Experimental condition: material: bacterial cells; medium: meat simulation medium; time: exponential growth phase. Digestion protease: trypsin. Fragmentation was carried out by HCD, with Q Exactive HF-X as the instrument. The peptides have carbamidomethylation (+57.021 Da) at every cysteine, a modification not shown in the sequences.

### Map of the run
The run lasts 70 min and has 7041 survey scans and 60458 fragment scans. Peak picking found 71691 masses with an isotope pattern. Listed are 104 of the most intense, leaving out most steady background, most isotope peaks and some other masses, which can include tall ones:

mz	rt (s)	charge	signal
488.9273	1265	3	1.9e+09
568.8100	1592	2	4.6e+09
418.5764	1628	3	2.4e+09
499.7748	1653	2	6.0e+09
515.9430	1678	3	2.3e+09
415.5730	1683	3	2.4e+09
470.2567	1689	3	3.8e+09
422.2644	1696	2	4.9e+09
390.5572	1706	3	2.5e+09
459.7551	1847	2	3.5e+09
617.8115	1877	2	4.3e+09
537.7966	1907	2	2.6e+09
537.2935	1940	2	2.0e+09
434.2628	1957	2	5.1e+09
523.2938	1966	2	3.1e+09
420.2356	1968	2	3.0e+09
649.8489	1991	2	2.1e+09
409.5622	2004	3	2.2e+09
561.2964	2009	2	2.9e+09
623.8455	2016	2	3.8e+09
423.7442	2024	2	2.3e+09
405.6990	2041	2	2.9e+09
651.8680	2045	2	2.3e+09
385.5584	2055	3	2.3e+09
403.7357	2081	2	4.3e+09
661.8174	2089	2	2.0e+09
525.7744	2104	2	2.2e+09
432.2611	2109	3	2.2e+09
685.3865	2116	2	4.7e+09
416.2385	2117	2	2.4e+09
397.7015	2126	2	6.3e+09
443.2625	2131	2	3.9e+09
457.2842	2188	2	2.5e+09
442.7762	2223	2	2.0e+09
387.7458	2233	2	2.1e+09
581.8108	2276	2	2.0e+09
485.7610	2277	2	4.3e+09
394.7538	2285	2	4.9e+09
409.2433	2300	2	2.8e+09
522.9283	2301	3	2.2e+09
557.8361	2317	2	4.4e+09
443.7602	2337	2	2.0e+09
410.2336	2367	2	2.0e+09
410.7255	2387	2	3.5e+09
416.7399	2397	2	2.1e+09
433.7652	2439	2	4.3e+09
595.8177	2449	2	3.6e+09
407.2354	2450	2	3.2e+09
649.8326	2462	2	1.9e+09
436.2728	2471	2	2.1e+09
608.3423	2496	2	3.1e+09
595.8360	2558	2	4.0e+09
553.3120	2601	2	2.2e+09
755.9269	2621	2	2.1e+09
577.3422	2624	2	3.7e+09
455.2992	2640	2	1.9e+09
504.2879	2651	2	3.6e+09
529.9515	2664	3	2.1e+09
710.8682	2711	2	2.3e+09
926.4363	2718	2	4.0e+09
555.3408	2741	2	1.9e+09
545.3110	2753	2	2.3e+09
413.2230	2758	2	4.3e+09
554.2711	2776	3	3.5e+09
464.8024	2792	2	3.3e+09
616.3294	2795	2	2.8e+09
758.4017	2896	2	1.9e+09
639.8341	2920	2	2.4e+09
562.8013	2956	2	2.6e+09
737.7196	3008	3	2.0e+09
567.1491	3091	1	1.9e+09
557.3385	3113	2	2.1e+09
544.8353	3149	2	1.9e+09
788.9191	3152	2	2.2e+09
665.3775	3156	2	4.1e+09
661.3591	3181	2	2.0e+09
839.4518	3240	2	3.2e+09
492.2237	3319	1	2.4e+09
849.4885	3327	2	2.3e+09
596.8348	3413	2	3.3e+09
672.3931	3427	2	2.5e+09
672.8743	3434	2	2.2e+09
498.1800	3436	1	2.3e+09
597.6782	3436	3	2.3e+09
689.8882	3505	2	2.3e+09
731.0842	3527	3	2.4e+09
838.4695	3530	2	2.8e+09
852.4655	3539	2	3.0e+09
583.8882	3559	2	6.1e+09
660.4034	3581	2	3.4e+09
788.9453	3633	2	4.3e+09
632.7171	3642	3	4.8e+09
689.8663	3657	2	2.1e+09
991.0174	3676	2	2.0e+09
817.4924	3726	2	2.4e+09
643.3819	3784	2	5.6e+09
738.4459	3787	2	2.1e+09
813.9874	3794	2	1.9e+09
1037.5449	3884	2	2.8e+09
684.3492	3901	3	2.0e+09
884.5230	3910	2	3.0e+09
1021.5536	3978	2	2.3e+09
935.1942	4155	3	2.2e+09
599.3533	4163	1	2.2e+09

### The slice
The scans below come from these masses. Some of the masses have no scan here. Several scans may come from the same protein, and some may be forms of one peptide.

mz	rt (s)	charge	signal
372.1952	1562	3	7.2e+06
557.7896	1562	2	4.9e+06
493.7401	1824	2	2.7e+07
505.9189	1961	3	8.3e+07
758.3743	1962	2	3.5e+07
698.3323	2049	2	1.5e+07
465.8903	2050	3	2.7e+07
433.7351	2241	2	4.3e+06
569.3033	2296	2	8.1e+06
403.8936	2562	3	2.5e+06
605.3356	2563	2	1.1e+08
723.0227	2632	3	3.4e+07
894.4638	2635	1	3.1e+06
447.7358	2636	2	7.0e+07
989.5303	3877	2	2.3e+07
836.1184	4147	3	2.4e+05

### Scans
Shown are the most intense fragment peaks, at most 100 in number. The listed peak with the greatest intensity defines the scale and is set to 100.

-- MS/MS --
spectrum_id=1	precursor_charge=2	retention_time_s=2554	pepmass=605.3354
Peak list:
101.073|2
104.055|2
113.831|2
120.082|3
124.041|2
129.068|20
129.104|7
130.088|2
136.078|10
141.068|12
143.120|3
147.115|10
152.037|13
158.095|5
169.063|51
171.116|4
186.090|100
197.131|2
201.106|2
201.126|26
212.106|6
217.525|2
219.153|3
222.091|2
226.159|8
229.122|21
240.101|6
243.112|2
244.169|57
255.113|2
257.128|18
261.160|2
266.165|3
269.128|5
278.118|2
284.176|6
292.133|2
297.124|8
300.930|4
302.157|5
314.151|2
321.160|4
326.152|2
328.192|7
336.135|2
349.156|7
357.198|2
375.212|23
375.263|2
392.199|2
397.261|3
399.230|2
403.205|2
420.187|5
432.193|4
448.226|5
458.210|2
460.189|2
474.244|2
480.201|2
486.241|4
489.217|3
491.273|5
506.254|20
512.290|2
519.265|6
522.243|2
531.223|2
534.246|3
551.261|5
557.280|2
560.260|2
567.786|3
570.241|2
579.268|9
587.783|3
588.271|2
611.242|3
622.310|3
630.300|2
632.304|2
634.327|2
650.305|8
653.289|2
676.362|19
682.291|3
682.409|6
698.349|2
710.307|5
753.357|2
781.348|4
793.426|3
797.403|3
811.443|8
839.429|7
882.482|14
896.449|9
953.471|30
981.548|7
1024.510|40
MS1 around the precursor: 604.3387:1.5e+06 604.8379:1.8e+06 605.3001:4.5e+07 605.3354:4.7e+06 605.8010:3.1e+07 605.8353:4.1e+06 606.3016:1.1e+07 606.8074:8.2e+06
Top candidate: DIVAEGIDIHK, highly likely
Protein: ABC transporter ATP-binding protein (oppF, A0A1D2KE04)
Identified fragments:
| m/z | ion |
|---|---|
| 129.104 | y1-H2O |
| 130.088 | y1-NH3 |
| 147.115 | y1 |
| 201.126 | a2 |
| 229.122 | b2 |
| 266.165 | y2-H2O |
| 284.176 | y2 |
| 328.192 | b3 |
| 397.261 | y3 |
| 399.230 | b4 |
| 512.290 | y4 |
| 793.426 | y7-H2O |
| 811.443 | y7 |
| 882.482 | y8 |
| 981.548 | y9 |

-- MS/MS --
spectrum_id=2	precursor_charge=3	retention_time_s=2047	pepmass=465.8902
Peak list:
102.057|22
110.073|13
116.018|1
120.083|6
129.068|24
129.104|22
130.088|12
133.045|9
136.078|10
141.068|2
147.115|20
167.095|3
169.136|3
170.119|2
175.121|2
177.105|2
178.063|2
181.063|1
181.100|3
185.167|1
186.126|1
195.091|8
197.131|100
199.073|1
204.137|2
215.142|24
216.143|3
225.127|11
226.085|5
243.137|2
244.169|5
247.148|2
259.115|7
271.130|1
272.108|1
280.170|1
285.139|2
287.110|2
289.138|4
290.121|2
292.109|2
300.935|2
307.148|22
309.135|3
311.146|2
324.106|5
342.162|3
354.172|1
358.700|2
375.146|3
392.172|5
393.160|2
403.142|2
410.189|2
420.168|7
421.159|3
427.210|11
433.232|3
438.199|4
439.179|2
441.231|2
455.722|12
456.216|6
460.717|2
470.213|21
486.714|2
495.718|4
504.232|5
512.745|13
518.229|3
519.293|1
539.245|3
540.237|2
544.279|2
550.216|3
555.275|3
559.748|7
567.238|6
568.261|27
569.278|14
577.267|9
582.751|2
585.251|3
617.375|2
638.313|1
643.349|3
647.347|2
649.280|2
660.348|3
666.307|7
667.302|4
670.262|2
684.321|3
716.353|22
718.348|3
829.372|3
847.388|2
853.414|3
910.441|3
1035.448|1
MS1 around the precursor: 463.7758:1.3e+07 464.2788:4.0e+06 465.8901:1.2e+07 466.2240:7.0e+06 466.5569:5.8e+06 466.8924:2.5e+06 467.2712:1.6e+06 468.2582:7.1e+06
Top candidate: EIENGHFVYCK, almost certain
Protein: ABC transporter ATP-binding protein (oppF, A0A1D2KE04)
Identified fragments:
| m/z | ion |
|---|---|
| 102.057 | a1 |
| 110.073 | imm. H |
| 120.083 | imm. F |
| 129.104 | y1-H2O |
| 130.088 | y1-NH3 |
| 133.045 | imm. C(cam) |
| 136.078 | imm. Y |
| 147.115 | y1 |
| 167.095 | int GH-CO |
| 195.091 | int GH |
| 215.142 | a2 |
| 225.127 | b2-H2O |
| 243.137 | b2 |
| 247.148 | int FV |
| 285.139 | int HF |
| 289.138 | y2-H2O |
| 290.121 | y2-NH3 |
| 307.148 | y2 |
| 309.135 | int NGH |
| 324.106 | int YC |
| 342.162 | int GHF |
| 354.172 | b3-H2O |
| 427.210 | y6²⁺ |
| 441.231 | int GHFV |
| 455.722 | y7²⁺ |
| 470.213 | y3 |
| 504.232 | y8-NH3²⁺ |
| 512.745 | y8²⁺ |
| 568.261 | y9-H2O²⁺ |
| 569.278 | y4 |
| 577.267 | y9²⁺ |
| 716.353 | y5 |
| 853.414 | y6 |
| 910.441 | y7 |

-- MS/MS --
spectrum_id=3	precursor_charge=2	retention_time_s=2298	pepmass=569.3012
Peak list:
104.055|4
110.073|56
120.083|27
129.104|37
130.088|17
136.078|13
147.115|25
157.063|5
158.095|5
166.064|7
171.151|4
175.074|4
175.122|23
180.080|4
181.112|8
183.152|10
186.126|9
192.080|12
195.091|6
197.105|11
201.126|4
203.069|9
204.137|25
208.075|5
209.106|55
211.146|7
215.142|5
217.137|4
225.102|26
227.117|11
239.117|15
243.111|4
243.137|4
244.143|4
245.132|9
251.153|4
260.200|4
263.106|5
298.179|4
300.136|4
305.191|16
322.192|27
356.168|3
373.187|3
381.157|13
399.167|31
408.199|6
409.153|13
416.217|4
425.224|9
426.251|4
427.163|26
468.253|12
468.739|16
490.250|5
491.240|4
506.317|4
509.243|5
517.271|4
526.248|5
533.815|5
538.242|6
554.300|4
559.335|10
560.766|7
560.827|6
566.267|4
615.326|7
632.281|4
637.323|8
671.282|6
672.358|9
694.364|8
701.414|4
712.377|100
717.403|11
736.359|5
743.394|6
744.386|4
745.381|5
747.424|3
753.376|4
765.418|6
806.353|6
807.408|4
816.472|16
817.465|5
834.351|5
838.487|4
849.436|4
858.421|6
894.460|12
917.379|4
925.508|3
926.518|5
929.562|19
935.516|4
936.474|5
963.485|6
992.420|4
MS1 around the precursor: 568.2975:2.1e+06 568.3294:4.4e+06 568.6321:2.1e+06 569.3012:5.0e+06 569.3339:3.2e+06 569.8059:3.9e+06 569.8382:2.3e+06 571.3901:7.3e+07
Top candidate: SREQMLAFR, highly likely
Protein: ABC transporter ATP-binding protein (oppF, A0A1D2KE04)
Identified fragments:
| m/z | ion |
|---|---|
| 104.055 | imm. M |
| 120.083 | imm. F |
| 158.095 | y1-NH3 |
| 175.122 | y1 |
| 227.117 | b2-NH3 |
| 244.143 | b2 |
| 322.192 | y2 |
| 373.187 | b3 |
| 506.317 | y4 |
| 517.271 | y8-NH3²⁺ |
| 632.281 | b5 |
| 745.381 | b6 |
| 765.418 | y6 |
| 894.460 | y7 |
| 963.485 | b8 |
Likely co-fragmented peptide: AHLVGTPAMIK (2+), giving y1 147.115, b2 209.106, y2 260.200, y5 559.335, y7 717.403, b8 747.424, y8 816.472, y9 929.562

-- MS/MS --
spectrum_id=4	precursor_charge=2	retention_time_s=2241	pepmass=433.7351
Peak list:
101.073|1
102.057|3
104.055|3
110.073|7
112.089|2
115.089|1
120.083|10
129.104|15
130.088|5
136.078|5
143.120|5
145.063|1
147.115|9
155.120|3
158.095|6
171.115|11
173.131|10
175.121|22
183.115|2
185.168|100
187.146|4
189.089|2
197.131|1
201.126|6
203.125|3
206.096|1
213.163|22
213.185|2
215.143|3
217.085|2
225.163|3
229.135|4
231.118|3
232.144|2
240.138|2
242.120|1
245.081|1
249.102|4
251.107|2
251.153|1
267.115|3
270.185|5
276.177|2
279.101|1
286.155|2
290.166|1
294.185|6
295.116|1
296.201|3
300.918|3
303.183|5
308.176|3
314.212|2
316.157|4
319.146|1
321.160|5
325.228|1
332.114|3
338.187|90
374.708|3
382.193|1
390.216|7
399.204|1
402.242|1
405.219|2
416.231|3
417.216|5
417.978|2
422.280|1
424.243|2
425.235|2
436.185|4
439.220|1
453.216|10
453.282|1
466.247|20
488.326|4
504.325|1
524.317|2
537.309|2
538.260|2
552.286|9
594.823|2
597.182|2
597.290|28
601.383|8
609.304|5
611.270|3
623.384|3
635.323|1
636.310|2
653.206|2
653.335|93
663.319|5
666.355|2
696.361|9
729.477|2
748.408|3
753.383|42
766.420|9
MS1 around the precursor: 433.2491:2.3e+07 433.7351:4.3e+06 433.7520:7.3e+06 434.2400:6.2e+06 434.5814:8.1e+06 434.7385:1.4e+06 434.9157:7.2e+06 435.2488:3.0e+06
Top candidate: IGVMYAGR, highly likely
Protein: ABC transporter ATP-binding protein (oppF, A0A1D2KE04)
Identified fragments:
| m/z | ion |
|---|---|
| 104.055 | imm. M |
| 112.089 | imm. R-NH3 |
| 136.078 | imm. Y |
| 143.120 | a2 |
| 158.095 | y1-NH3 |
| 171.115 | b2 |
| 175.121 | y1 |
| 232.144 | y2 |
| 270.185 | b3 |
| 286.155 | y3-NH3 |
| 303.183 | y3 |
| 466.247 | y4 |
| 597.290 | y5 |
| 696.361 | y6 |
| 753.383 | y7 |
Likely co-fragmented peptide: IDSEQKPPLFK (3+), giving y1 147.115, y2 294.185, b3 316.157, y4 504.325, y5 601.383, y6 729.477

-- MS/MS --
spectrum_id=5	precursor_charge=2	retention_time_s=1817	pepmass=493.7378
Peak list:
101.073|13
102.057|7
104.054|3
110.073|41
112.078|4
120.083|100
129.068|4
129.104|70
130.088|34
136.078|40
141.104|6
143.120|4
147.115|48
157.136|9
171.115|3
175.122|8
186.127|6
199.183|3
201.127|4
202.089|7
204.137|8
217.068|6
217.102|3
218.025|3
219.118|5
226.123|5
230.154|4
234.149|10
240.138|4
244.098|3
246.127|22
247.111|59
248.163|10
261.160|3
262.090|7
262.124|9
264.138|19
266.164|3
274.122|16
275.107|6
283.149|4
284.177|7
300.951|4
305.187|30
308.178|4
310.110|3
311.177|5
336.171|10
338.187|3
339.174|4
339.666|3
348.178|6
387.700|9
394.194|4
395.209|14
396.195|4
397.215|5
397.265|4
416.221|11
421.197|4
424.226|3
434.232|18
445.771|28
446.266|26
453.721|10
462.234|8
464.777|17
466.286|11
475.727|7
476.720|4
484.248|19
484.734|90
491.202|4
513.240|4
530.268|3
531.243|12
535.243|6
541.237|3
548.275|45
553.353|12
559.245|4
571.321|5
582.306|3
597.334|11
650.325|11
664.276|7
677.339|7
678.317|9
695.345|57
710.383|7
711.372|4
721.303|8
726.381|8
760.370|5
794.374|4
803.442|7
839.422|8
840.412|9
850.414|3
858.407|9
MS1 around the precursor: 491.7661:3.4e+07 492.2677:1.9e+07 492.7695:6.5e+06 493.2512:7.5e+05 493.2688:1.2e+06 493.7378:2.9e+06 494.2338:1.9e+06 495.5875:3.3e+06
Top candidate: QYFNEGTK, almost certain
Protein: ABC transporter ATP-binding protein (oppF, A0A1D2KE04)
Identified fragments:
| m/z | ion |
|---|---|
| 101.073 | a1 |
| 102.057 | imm. E |
| 120.083 | imm. F |
| 129.104 | y1-H2O |
| 130.088 | y1-NH3 |
| 136.078 | imm. Y |
| 147.115 | y1 |
| 230.154 | y2-H2O |
| 244.098 | int NE |
| 248.163 | y2 |
| 262.124 | int FN |
| 264.138 | a2 |
| 274.122 | b2-H2O |
| 275.107 | b2-NH3 |
| 305.187 | y3 |
| 339.174 | y6-H2O²⁺ |
| 339.666 | y6-NH3²⁺ |
| 348.178 | y6²⁺ |
| 416.221 | y4-H2O |
| 421.197 | y7-NH3²⁺ |
| 434.232 | y4 |
| 484.734 | prec-H2O²⁺ |
| 530.268 | y5-H2O |
| 531.243 | y5-NH3 |
| 535.243 | b4-H2O |
| 548.275 | y5 |
| 664.276 | b5-H2O |
| 677.339 | y6-H2O |
| 678.317 | y6-NH3 |
| 695.345 | y6 |
| 721.303 | b6-H2O |
| 858.407 | y7 |
Likely co-fragmented peptide: M(ox)NELSYSK (2+), giving y2 234.149, b2 262.090, y3 397.215, y4 484.248, y5 597.334, y6 726.381

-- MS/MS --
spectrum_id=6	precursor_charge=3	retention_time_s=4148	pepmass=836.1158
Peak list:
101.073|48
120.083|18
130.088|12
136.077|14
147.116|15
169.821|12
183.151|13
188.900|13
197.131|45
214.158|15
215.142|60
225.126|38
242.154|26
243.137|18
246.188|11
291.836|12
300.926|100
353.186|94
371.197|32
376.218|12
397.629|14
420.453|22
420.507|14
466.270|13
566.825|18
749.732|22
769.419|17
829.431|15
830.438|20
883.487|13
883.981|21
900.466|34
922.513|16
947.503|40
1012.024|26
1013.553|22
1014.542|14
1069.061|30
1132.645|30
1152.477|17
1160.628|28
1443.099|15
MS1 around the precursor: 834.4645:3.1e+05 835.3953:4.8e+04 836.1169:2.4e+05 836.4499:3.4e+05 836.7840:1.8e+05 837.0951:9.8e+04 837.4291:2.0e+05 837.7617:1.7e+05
Top candidate: ELQLEENLTYLFIAHDLSMVK, almost certain
Protein: ABC transporter ATP-binding protein (oppF, A0A1D2KE04)
Identified fragments:
| m/z | ion |
|---|---|
| 101.073 | imm. Q |
| 120.083 | imm. F |
| 130.088 | y1-NH3 |
| 136.077 | imm. Y |
| 147.116 | y1 |
| 214.158 | int LQ-CO |
| 215.142 | a2 |
| 225.126 | b2-H2O |
| 242.154 | int LQ |
| 243.137 | b2 |
| 246.188 | y2 |
| 353.186 | b3-H2O |
| 371.197 | b3 |
| 466.270 | b4-H2O |
| 769.419 | y13²⁺ |
| 829.431 | y7 |
| 830.438 | prec-NH3³⁺ |
| 900.466 | y8 |
| 947.503 | y16²⁺ |
| 1012.024 | y17²⁺ |
| 1013.553 | y9 |
| 1160.628 | y10 |

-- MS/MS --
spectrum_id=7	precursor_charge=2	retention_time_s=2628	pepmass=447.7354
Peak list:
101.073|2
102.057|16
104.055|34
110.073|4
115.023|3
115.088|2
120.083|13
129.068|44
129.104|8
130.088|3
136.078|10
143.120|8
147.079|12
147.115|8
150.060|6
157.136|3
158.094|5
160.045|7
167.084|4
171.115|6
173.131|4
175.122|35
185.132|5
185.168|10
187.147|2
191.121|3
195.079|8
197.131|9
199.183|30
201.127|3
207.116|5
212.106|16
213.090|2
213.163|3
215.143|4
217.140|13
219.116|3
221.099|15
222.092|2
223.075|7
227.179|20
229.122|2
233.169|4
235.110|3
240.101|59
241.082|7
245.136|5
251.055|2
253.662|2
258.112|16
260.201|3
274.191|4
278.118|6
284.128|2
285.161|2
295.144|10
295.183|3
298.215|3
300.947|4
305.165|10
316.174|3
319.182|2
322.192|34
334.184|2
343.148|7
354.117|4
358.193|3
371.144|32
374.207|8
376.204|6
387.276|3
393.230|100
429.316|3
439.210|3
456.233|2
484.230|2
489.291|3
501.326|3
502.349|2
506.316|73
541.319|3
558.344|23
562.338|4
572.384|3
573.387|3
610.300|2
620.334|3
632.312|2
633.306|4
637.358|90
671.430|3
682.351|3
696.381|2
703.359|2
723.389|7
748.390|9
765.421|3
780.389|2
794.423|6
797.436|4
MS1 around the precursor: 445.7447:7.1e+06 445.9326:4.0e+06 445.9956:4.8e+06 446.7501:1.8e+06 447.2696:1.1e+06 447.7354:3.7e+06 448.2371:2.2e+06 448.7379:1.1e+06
Compared with scan 3, the neutral mass is about 243.13 Da lighter. Shared peaks include scan 3's y1, y2, y4 and y6.
Top candidate: EQMLAFR, almost certain
Protein: ABC transporter ATP-binding protein (oppF, A0A1D2KE04)
Identified fragments:
| m/z | ion |
|---|---|
| 101.073 | imm. Q |
| 102.057 | a1 |
| 104.055 | imm. M |
| 120.083 | imm. F |
| 157.136 | int LA-CO |
| 158.094 | y1-NH3 |
| 175.122 | y1 |
| 185.132 | int LA |
| 191.121 | int AF-CO |
| 217.140 | int ML-CO |
| 219.116 | int AF |
| 240.101 | b2-H2O |
| 241.082 | b2-NH3 |
| 245.136 | int ML |
| 253.662 | y4²⁺ |
| 258.112 | b2 |
| 305.165 | y2-NH3 |
| 316.174 | int MLA |
| 319.182 | y5²⁺ |
| 322.192 | y2 |
| 371.144 | b3-H2O |
| 376.204 | y3-NH3 |
| 393.230 | y3 |
| 484.230 | b4-H2O |
| 489.291 | y4-NH3 |
| 506.316 | y4 |
| 620.334 | y5-NH3 |
| 637.358 | y5 |
| 748.390 | y6-NH3 |
| 765.421 | y6 |

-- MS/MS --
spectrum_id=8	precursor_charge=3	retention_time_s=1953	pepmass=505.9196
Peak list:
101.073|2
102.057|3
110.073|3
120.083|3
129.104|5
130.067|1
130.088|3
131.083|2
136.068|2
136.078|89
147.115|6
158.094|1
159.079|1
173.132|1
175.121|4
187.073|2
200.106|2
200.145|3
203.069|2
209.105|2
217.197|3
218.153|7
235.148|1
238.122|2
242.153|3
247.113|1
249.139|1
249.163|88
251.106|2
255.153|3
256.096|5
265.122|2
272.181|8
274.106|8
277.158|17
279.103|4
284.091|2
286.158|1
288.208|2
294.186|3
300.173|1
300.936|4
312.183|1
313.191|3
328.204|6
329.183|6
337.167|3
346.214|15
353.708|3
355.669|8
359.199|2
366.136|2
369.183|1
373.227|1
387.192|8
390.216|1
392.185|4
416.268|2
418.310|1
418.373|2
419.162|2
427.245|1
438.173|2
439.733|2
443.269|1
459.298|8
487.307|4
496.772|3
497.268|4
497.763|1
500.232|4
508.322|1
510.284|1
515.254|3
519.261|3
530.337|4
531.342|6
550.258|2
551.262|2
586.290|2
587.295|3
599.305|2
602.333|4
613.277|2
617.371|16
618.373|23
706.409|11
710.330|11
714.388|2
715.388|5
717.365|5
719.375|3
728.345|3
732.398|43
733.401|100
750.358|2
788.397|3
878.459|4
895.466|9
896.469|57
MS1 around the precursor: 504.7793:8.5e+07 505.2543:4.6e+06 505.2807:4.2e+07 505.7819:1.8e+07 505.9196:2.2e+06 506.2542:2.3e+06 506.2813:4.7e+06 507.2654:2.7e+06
Top candidate: AHQYVEADDAQLR, almost certain
Protein: ABC transporter ATP-binding protein (oppF, A0A1D2KE04)
Identified fragments:
| m/z | ion |
|---|---|
| 101.073 | imm. Q |
| 102.057 | imm. E |
| 110.073 | imm. H |
| 136.078 | imm. Y |
| 158.094 | y1-NH3 |
| 175.121 | y1 |
| 209.105 | b2 |
| 288.208 | y2 |
| 313.191 | int AQL |
| 337.167 | b3 |
| 355.669 | b6-H2O²⁺ |
| 416.268 | y3 |
| 487.307 | y4 |
| 500.232 | b4 |
| 599.305 | b5 |
| 602.333 | y5 |
| 710.330 | b6-H2O |
| 717.365 | y6 |
| 728.345 | b6 |
| 788.397 | y7 |
Likely co-fragmented peptide: IYDSAIQAK (2+), giving y1 147.115, y2 218.153, b2 277.158, y3 346.214, b3 392.185, y4 459.298, y5 530.337, b5 550.258, y6 617.371, y7 732.398, y8 895.466

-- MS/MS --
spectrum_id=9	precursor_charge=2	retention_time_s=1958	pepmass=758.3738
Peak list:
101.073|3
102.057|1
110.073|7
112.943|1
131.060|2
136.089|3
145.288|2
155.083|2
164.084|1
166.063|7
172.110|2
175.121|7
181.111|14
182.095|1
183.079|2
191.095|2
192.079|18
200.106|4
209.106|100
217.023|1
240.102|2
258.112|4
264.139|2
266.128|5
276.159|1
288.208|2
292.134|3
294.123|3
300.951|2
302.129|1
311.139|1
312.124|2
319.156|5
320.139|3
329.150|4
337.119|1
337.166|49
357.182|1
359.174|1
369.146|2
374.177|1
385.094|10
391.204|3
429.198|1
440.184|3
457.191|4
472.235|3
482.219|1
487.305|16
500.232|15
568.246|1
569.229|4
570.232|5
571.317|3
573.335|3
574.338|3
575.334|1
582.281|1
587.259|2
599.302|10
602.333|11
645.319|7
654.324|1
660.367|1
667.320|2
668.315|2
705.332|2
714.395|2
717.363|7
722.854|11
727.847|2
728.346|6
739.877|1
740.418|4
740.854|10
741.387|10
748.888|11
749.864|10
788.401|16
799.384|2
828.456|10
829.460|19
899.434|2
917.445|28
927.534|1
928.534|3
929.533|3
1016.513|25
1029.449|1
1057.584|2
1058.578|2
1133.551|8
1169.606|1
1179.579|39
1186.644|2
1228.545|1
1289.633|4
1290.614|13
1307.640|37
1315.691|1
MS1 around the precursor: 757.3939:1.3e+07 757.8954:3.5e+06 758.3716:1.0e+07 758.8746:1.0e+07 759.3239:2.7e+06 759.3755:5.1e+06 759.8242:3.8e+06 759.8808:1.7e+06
Same neutral mass as scan 8, at another charge and at about the same time. The peaks in common include that scan's b5, b6, y1, y2, y4, y5, y6 and y7.
Top candidate: AHQYVEADDAQLR, almost certain
Protein: ABC transporter ATP-binding protein (oppF, A0A1D2KE04)
Identified fragments:
| m/z | ion |
|---|---|
| 101.073 | imm. Q |
| 102.057 | imm. E |
| 110.073 | imm. H |
| 175.121 | y1 |
| 181.111 | a2 |
| 191.095 | b2-H2O |
| 209.106 | b2 |
| 264.139 | int QY-CO |
| 266.128 | int HQ |
| 288.208 | y2 |
| 292.134 | int QY |
| 319.156 | b3-H2O |
| 320.139 | b3-NH3 |
| 337.166 | b3 |
| 391.204 | int QYV |
| 472.235 | a4 |
| 482.219 | b4-H2O |
| 487.305 | y4 |
| 500.232 | b4 |
| 582.281 | b5-NH3 |
| 599.302 | b5 |
| 602.333 | y5 |
| 645.319 | y11-H2O²⁺ |
| 654.324 | y11²⁺ |
| 717.363 | y6 |
| 722.854 | y12²⁺ |
| 728.346 | b6 |
| 749.864 | prec-NH3²⁺ |
| 788.401 | y7 |
| 799.384 | b7 |
| 899.434 | y8-H2O |
| 917.445 | y8 |
| 1016.513 | y9 |
| 1029.449 | b9 |
| 1179.579 | y10 |
| 1228.545 | b11 |
| 1289.633 | y11-H2O |
| 1290.614 | y11-NH3 |
| 1307.640 | y11 |
Likely co-fragmented peptide: QAEQEVPASPTVEK (2+), giving b2 200.106, y2 276.159, b3 329.150, y5 573.335, y6 660.367, y8 828.456

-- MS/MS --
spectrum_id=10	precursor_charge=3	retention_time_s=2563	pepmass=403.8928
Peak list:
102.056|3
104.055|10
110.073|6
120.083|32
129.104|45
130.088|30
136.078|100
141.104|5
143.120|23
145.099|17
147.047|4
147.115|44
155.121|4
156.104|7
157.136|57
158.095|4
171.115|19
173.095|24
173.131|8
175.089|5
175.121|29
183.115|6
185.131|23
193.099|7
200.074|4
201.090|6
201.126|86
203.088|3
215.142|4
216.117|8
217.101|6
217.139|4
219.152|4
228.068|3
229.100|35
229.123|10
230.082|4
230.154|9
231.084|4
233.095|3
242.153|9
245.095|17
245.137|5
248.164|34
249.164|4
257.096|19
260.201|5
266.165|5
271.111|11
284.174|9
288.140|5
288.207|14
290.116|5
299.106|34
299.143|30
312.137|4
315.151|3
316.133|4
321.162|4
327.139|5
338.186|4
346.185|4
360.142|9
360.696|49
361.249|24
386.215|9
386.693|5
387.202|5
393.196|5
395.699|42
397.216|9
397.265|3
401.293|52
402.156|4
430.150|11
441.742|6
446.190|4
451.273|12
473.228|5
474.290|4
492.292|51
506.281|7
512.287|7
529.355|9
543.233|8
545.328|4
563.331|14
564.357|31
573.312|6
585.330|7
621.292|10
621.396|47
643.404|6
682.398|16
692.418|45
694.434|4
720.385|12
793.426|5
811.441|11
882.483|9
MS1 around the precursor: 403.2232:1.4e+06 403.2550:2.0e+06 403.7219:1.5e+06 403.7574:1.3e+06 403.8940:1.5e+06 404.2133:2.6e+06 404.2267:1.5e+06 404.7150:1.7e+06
The same neutral mass as scan 1, at another charge and at about the same time. The peaks in common include scan 1's b2, y1, y2, y3, y4, y7 and y8.
Top candidate: DIVAEGIDIHK, almost certain
Protein: ABC transporter ATP-binding protein (oppF, A0A1D2KE04)
Identified fragments:
| m/z | ion |
|---|---|
| 102.056 | imm. E |
| 110.073 | imm. H |
| 129.104 | y1-H2O |
| 130.088 | y1-NH3 |
| 147.115 | y1 |
| 201.126 | a2 |
| 229.123 | b2 |
| 266.165 | y2-H2O |
| 284.174 | y2 |
| 397.216 | y7-H2O²⁺ |
| 397.265 | y3 |
| 441.742 | y8²⁺ |
| 512.287 | y4 |
| 682.398 | y6 |
| 793.426 | y7-H2O |
| 811.441 | y7 |
| 882.483 | y8 |
Likely co-fragmented peptide: IAGLLYR (2+), giving y1 175.121, b2 185.131, b3 242.153, y2 338.186, y3 451.273, y4 564.357, y6 692.418

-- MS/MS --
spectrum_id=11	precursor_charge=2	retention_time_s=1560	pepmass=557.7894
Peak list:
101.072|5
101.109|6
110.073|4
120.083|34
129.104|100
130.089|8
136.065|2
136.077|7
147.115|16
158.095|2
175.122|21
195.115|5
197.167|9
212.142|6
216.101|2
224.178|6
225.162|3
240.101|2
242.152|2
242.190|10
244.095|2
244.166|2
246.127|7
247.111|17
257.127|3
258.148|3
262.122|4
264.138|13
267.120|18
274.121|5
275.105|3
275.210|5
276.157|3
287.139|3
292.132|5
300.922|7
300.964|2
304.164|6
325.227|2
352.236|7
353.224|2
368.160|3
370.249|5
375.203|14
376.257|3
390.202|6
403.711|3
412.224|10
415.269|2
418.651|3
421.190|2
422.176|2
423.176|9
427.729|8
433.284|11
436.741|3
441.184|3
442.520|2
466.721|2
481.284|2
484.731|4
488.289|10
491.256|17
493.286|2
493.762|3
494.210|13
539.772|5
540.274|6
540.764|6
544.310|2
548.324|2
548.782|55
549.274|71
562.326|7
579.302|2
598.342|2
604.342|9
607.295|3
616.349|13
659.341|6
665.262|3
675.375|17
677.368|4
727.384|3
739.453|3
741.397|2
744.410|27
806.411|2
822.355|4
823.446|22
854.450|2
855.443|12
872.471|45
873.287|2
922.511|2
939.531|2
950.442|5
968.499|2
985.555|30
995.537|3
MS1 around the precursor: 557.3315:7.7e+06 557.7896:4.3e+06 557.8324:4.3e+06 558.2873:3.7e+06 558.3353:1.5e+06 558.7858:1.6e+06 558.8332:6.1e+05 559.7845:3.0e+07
Against scan 5, the neutral mass is about 128.10 Da heavier. Shared peaks include scan 5's y1. Shifted by that mass, divided by the ion's charge: that scan's y2 to 376.257 (y3 here), y3 to 433.284 (y4 here), y4 to 562.326 (y5 here), y6 to 823.446 (y7 here), y6²⁺ to 412.224 (y7²⁺ here).
Top candidate: QYFNEGTKK, almost certain
Protein: ABC transporter ATP-binding protein (oppF, A0A1D2KE04)
Identified fragments:
| m/z | ion |
|---|---|
| 101.072 | a1 |
| 101.109 | imm. K |
| 120.083 | imm. F |
| 129.104 | y1-H2O |
| 130.089 | y1-NH3 |
| 136.077 | imm. Y |
| 147.115 | y1 |
| 264.138 | a2 |
| 274.121 | b2-H2O |
| 275.105 | b2-NH3 |
| 275.210 | y2 |
| 292.132 | b2 |
| 376.257 | y3 |
| 403.711 | y7-NH3²⁺ |
| 412.224 | y7²⁺ |
| 415.269 | y4-H2O |
| 421.190 | b3-H2O |
| 422.176 | b3-NH3 |
| 433.284 | y4 |
| 484.731 | b8²⁺ |
| 493.762 | y8²⁺ |
| 544.310 | y5-H2O |
| 548.782 | prec-H2O²⁺ |
| 549.274 | prec-NH3²⁺ |
| 562.326 | y5 |
| 659.341 | y6-NH3 |
| 665.262 | b5-NH3 |
| 806.411 | y7-NH3 |
| 822.355 | b7-H2O |
| 823.446 | y7 |
| 950.442 | b8-H2O |
| 968.499 | y8-H2O |

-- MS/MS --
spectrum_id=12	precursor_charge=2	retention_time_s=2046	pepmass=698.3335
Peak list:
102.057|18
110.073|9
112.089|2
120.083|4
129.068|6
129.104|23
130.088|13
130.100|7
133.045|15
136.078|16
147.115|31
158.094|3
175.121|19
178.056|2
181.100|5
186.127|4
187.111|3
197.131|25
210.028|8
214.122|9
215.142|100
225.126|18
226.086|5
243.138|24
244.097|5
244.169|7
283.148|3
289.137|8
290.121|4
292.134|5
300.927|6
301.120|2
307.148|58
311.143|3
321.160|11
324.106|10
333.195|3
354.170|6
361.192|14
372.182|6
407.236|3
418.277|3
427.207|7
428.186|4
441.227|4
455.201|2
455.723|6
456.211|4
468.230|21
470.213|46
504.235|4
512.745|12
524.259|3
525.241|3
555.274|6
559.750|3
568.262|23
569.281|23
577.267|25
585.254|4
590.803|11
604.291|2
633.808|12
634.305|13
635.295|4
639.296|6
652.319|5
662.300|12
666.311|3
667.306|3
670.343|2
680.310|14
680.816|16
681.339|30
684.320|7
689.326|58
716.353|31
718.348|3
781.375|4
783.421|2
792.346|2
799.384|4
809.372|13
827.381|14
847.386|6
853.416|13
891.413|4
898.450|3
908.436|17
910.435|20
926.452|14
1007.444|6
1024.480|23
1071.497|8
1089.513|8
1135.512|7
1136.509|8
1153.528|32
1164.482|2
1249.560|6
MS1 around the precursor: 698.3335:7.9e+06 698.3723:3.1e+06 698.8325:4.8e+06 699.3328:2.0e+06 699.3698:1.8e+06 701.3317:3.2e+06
The same neutral mass as scan 2, in a different charge state and at about the same time. The peaks in common include scan 2's y4, y5, y6, y6²⁺, y7, y7²⁺, y8²⁺ and y9²⁺.
Top candidate: EIENGHFVYCK, almost certain
Protein: ABC transporter ATP-binding protein (oppF, A0A1D2KE04)
Identified fragments:
| m/z | ion |
|---|---|
| 102.057 | a1 |
| 110.073 | imm. H |
| 120.083 | imm. F |
| 129.104 | y1-H2O |
| 130.088 | y1-NH3 |
| 133.045 | imm. C(cam) |
| 136.078 | imm. Y |
| 147.115 | y1 |
| 215.142 | a2 |
| 225.126 | b2-H2O |
| 226.086 | int EN-H2O |
| 243.138 | b2 |
| 244.097 | int EN |
| 289.137 | y2-H2O |
| 290.121 | y2-NH3 |
| 301.120 | int ENG |
| 307.148 | y2 |
| 324.106 | int YC |
| 354.170 | b3-H2O |
| 372.182 | b3 |
| 427.207 | y6²⁺ |
| 455.723 | y7²⁺ |
| 470.213 | y3 |
| 504.235 | y8-NH3²⁺ |
| 512.745 | y8²⁺ |
| 525.241 | b5-H2O |
| 568.262 | y9-H2O²⁺ |
| 569.281 | y4 |
| 577.267 | y9²⁺ |
| 633.808 | y10²⁺ |
| 634.305 | y10²⁺+i |
| 652.319 | a6 |
| 662.300 | b6-H2O |
| 680.310 | b6 |
| 689.326 | prec-H2O²⁺ |
| 716.353 | y5 |
| 799.384 | a7 |
| 809.372 | b7-H2O |
| 827.381 | b7 |
| 853.416 | y6 |
| 898.450 | a8 |
| 908.436 | b8-H2O |
| 910.435 | y7 |
| 926.452 | b8 |
| 1024.480 | y8 |
| 1071.497 | b9-H2O |
| 1089.513 | b9 |
| 1135.512 | y9-H2O |
| 1136.509 | y9-NH3 |
| 1153.528 | y9 |
| 1249.560 | b10 |

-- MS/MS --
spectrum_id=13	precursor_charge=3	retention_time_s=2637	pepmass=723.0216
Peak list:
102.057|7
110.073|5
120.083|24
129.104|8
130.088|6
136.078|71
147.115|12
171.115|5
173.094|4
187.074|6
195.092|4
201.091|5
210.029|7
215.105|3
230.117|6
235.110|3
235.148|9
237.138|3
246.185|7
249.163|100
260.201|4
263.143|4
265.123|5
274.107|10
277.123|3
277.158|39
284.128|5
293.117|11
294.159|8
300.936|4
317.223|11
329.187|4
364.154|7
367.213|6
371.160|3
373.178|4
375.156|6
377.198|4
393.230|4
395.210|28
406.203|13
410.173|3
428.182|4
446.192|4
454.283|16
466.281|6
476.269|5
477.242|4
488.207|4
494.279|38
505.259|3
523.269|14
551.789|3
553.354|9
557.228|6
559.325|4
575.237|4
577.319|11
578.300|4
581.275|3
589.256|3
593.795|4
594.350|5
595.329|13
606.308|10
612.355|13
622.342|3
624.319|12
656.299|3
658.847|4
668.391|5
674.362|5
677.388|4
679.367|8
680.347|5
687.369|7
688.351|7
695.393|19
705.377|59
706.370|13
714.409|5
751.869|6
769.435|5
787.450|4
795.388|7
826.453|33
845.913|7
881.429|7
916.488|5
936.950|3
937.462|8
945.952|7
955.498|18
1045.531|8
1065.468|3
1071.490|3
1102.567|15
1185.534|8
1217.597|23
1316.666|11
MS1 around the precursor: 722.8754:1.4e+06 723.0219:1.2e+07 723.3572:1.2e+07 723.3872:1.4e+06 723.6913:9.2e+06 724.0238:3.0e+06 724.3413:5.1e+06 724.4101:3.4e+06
Top candidate: LYEATSGEVDFEGTDVHAVK, almost certain
Protein: ABC transporter ATP-binding protein (oppF, A0A1D2KE04)
Identified fragments:
| m/z | ion |
|---|---|
| 102.057 | imm. E |
| 110.073 | imm. H |
| 120.083 | imm. F |
| 129.104 | y1-H2O |
| 130.088 | y1-NH3 |
| 136.078 | imm. Y |
| 147.115 | y1 |
| 171.115 | int AV |
| 173.094 | int AT |
| 187.074 | int GE |
| 201.091 | int EA |
| 215.105 | int VD |
| 237.138 | int VH |
| 246.185 | y2 |
| 249.163 | a2 |
| 265.123 | int YE-CO |
| 274.107 | int SGE |
| 277.123 | int FE |
| 277.158 | b2 |
| 293.117 | int YE |
| 317.223 | y3 |
| 364.154 | int YEA |
| 373.178 | int SGEV |
| 375.156 | int TSGE |
| 406.203 | b3 |
| 454.283 | y4 |
| 477.242 | b4 |
| 551.789 | y10²⁺ |
| 553.354 | y5 |
| 751.869 | y14²⁺ |
| 769.435 | y7 |
| 795.388 | y15²⁺ |
| 826.453 | y8 |
| 845.913 | y16²⁺ |
| 881.429 | y17²⁺ |
| 936.950 | y18-H2O²⁺ |
| 945.952 | y18²⁺ |
| 955.498 | y9 |
| 1102.567 | y10 |
| 1217.597 | y11 |
| 1316.666 | y12 |

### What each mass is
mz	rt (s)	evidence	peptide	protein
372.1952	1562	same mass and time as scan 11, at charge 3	QYFNEGTKK	oppF
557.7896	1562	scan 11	QYFNEGTKK	oppF
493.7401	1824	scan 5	QYFNEGTK	oppF
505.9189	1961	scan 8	AHQYVEADDAQLR	oppF
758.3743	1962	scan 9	AHQYVEADDAQLR	oppF
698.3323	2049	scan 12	EIENGHFVYCK	oppF
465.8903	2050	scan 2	EIENGHFVYCK	oppF
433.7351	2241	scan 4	IGVMYAGR	oppF
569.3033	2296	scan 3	SREQMLAFR	oppF
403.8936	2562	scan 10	DIVAEGIDIHK	oppF
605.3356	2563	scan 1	DIVAEGIDIHK	oppF
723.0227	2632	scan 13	LYEATSGEVDFEGTDVHAVK	oppF
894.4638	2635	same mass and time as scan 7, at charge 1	EQMLAFR	oppF
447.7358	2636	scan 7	EQMLAFR	oppF
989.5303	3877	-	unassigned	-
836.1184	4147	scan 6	ELQLEENLTYLFIAHDLSMVK	oppF

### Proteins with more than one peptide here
- Scans 1, 2, 3, 4, 5, 6, 7, 8, 9, 10, 11, 12 and 13: 10 peptides of ABC transporter ATP-binding protein (oppF, A0A1D2KE04). These scans cover residues 16-24, 62-90, 112-122, 199-219, 225-232 and 278-301 of its 322 residues.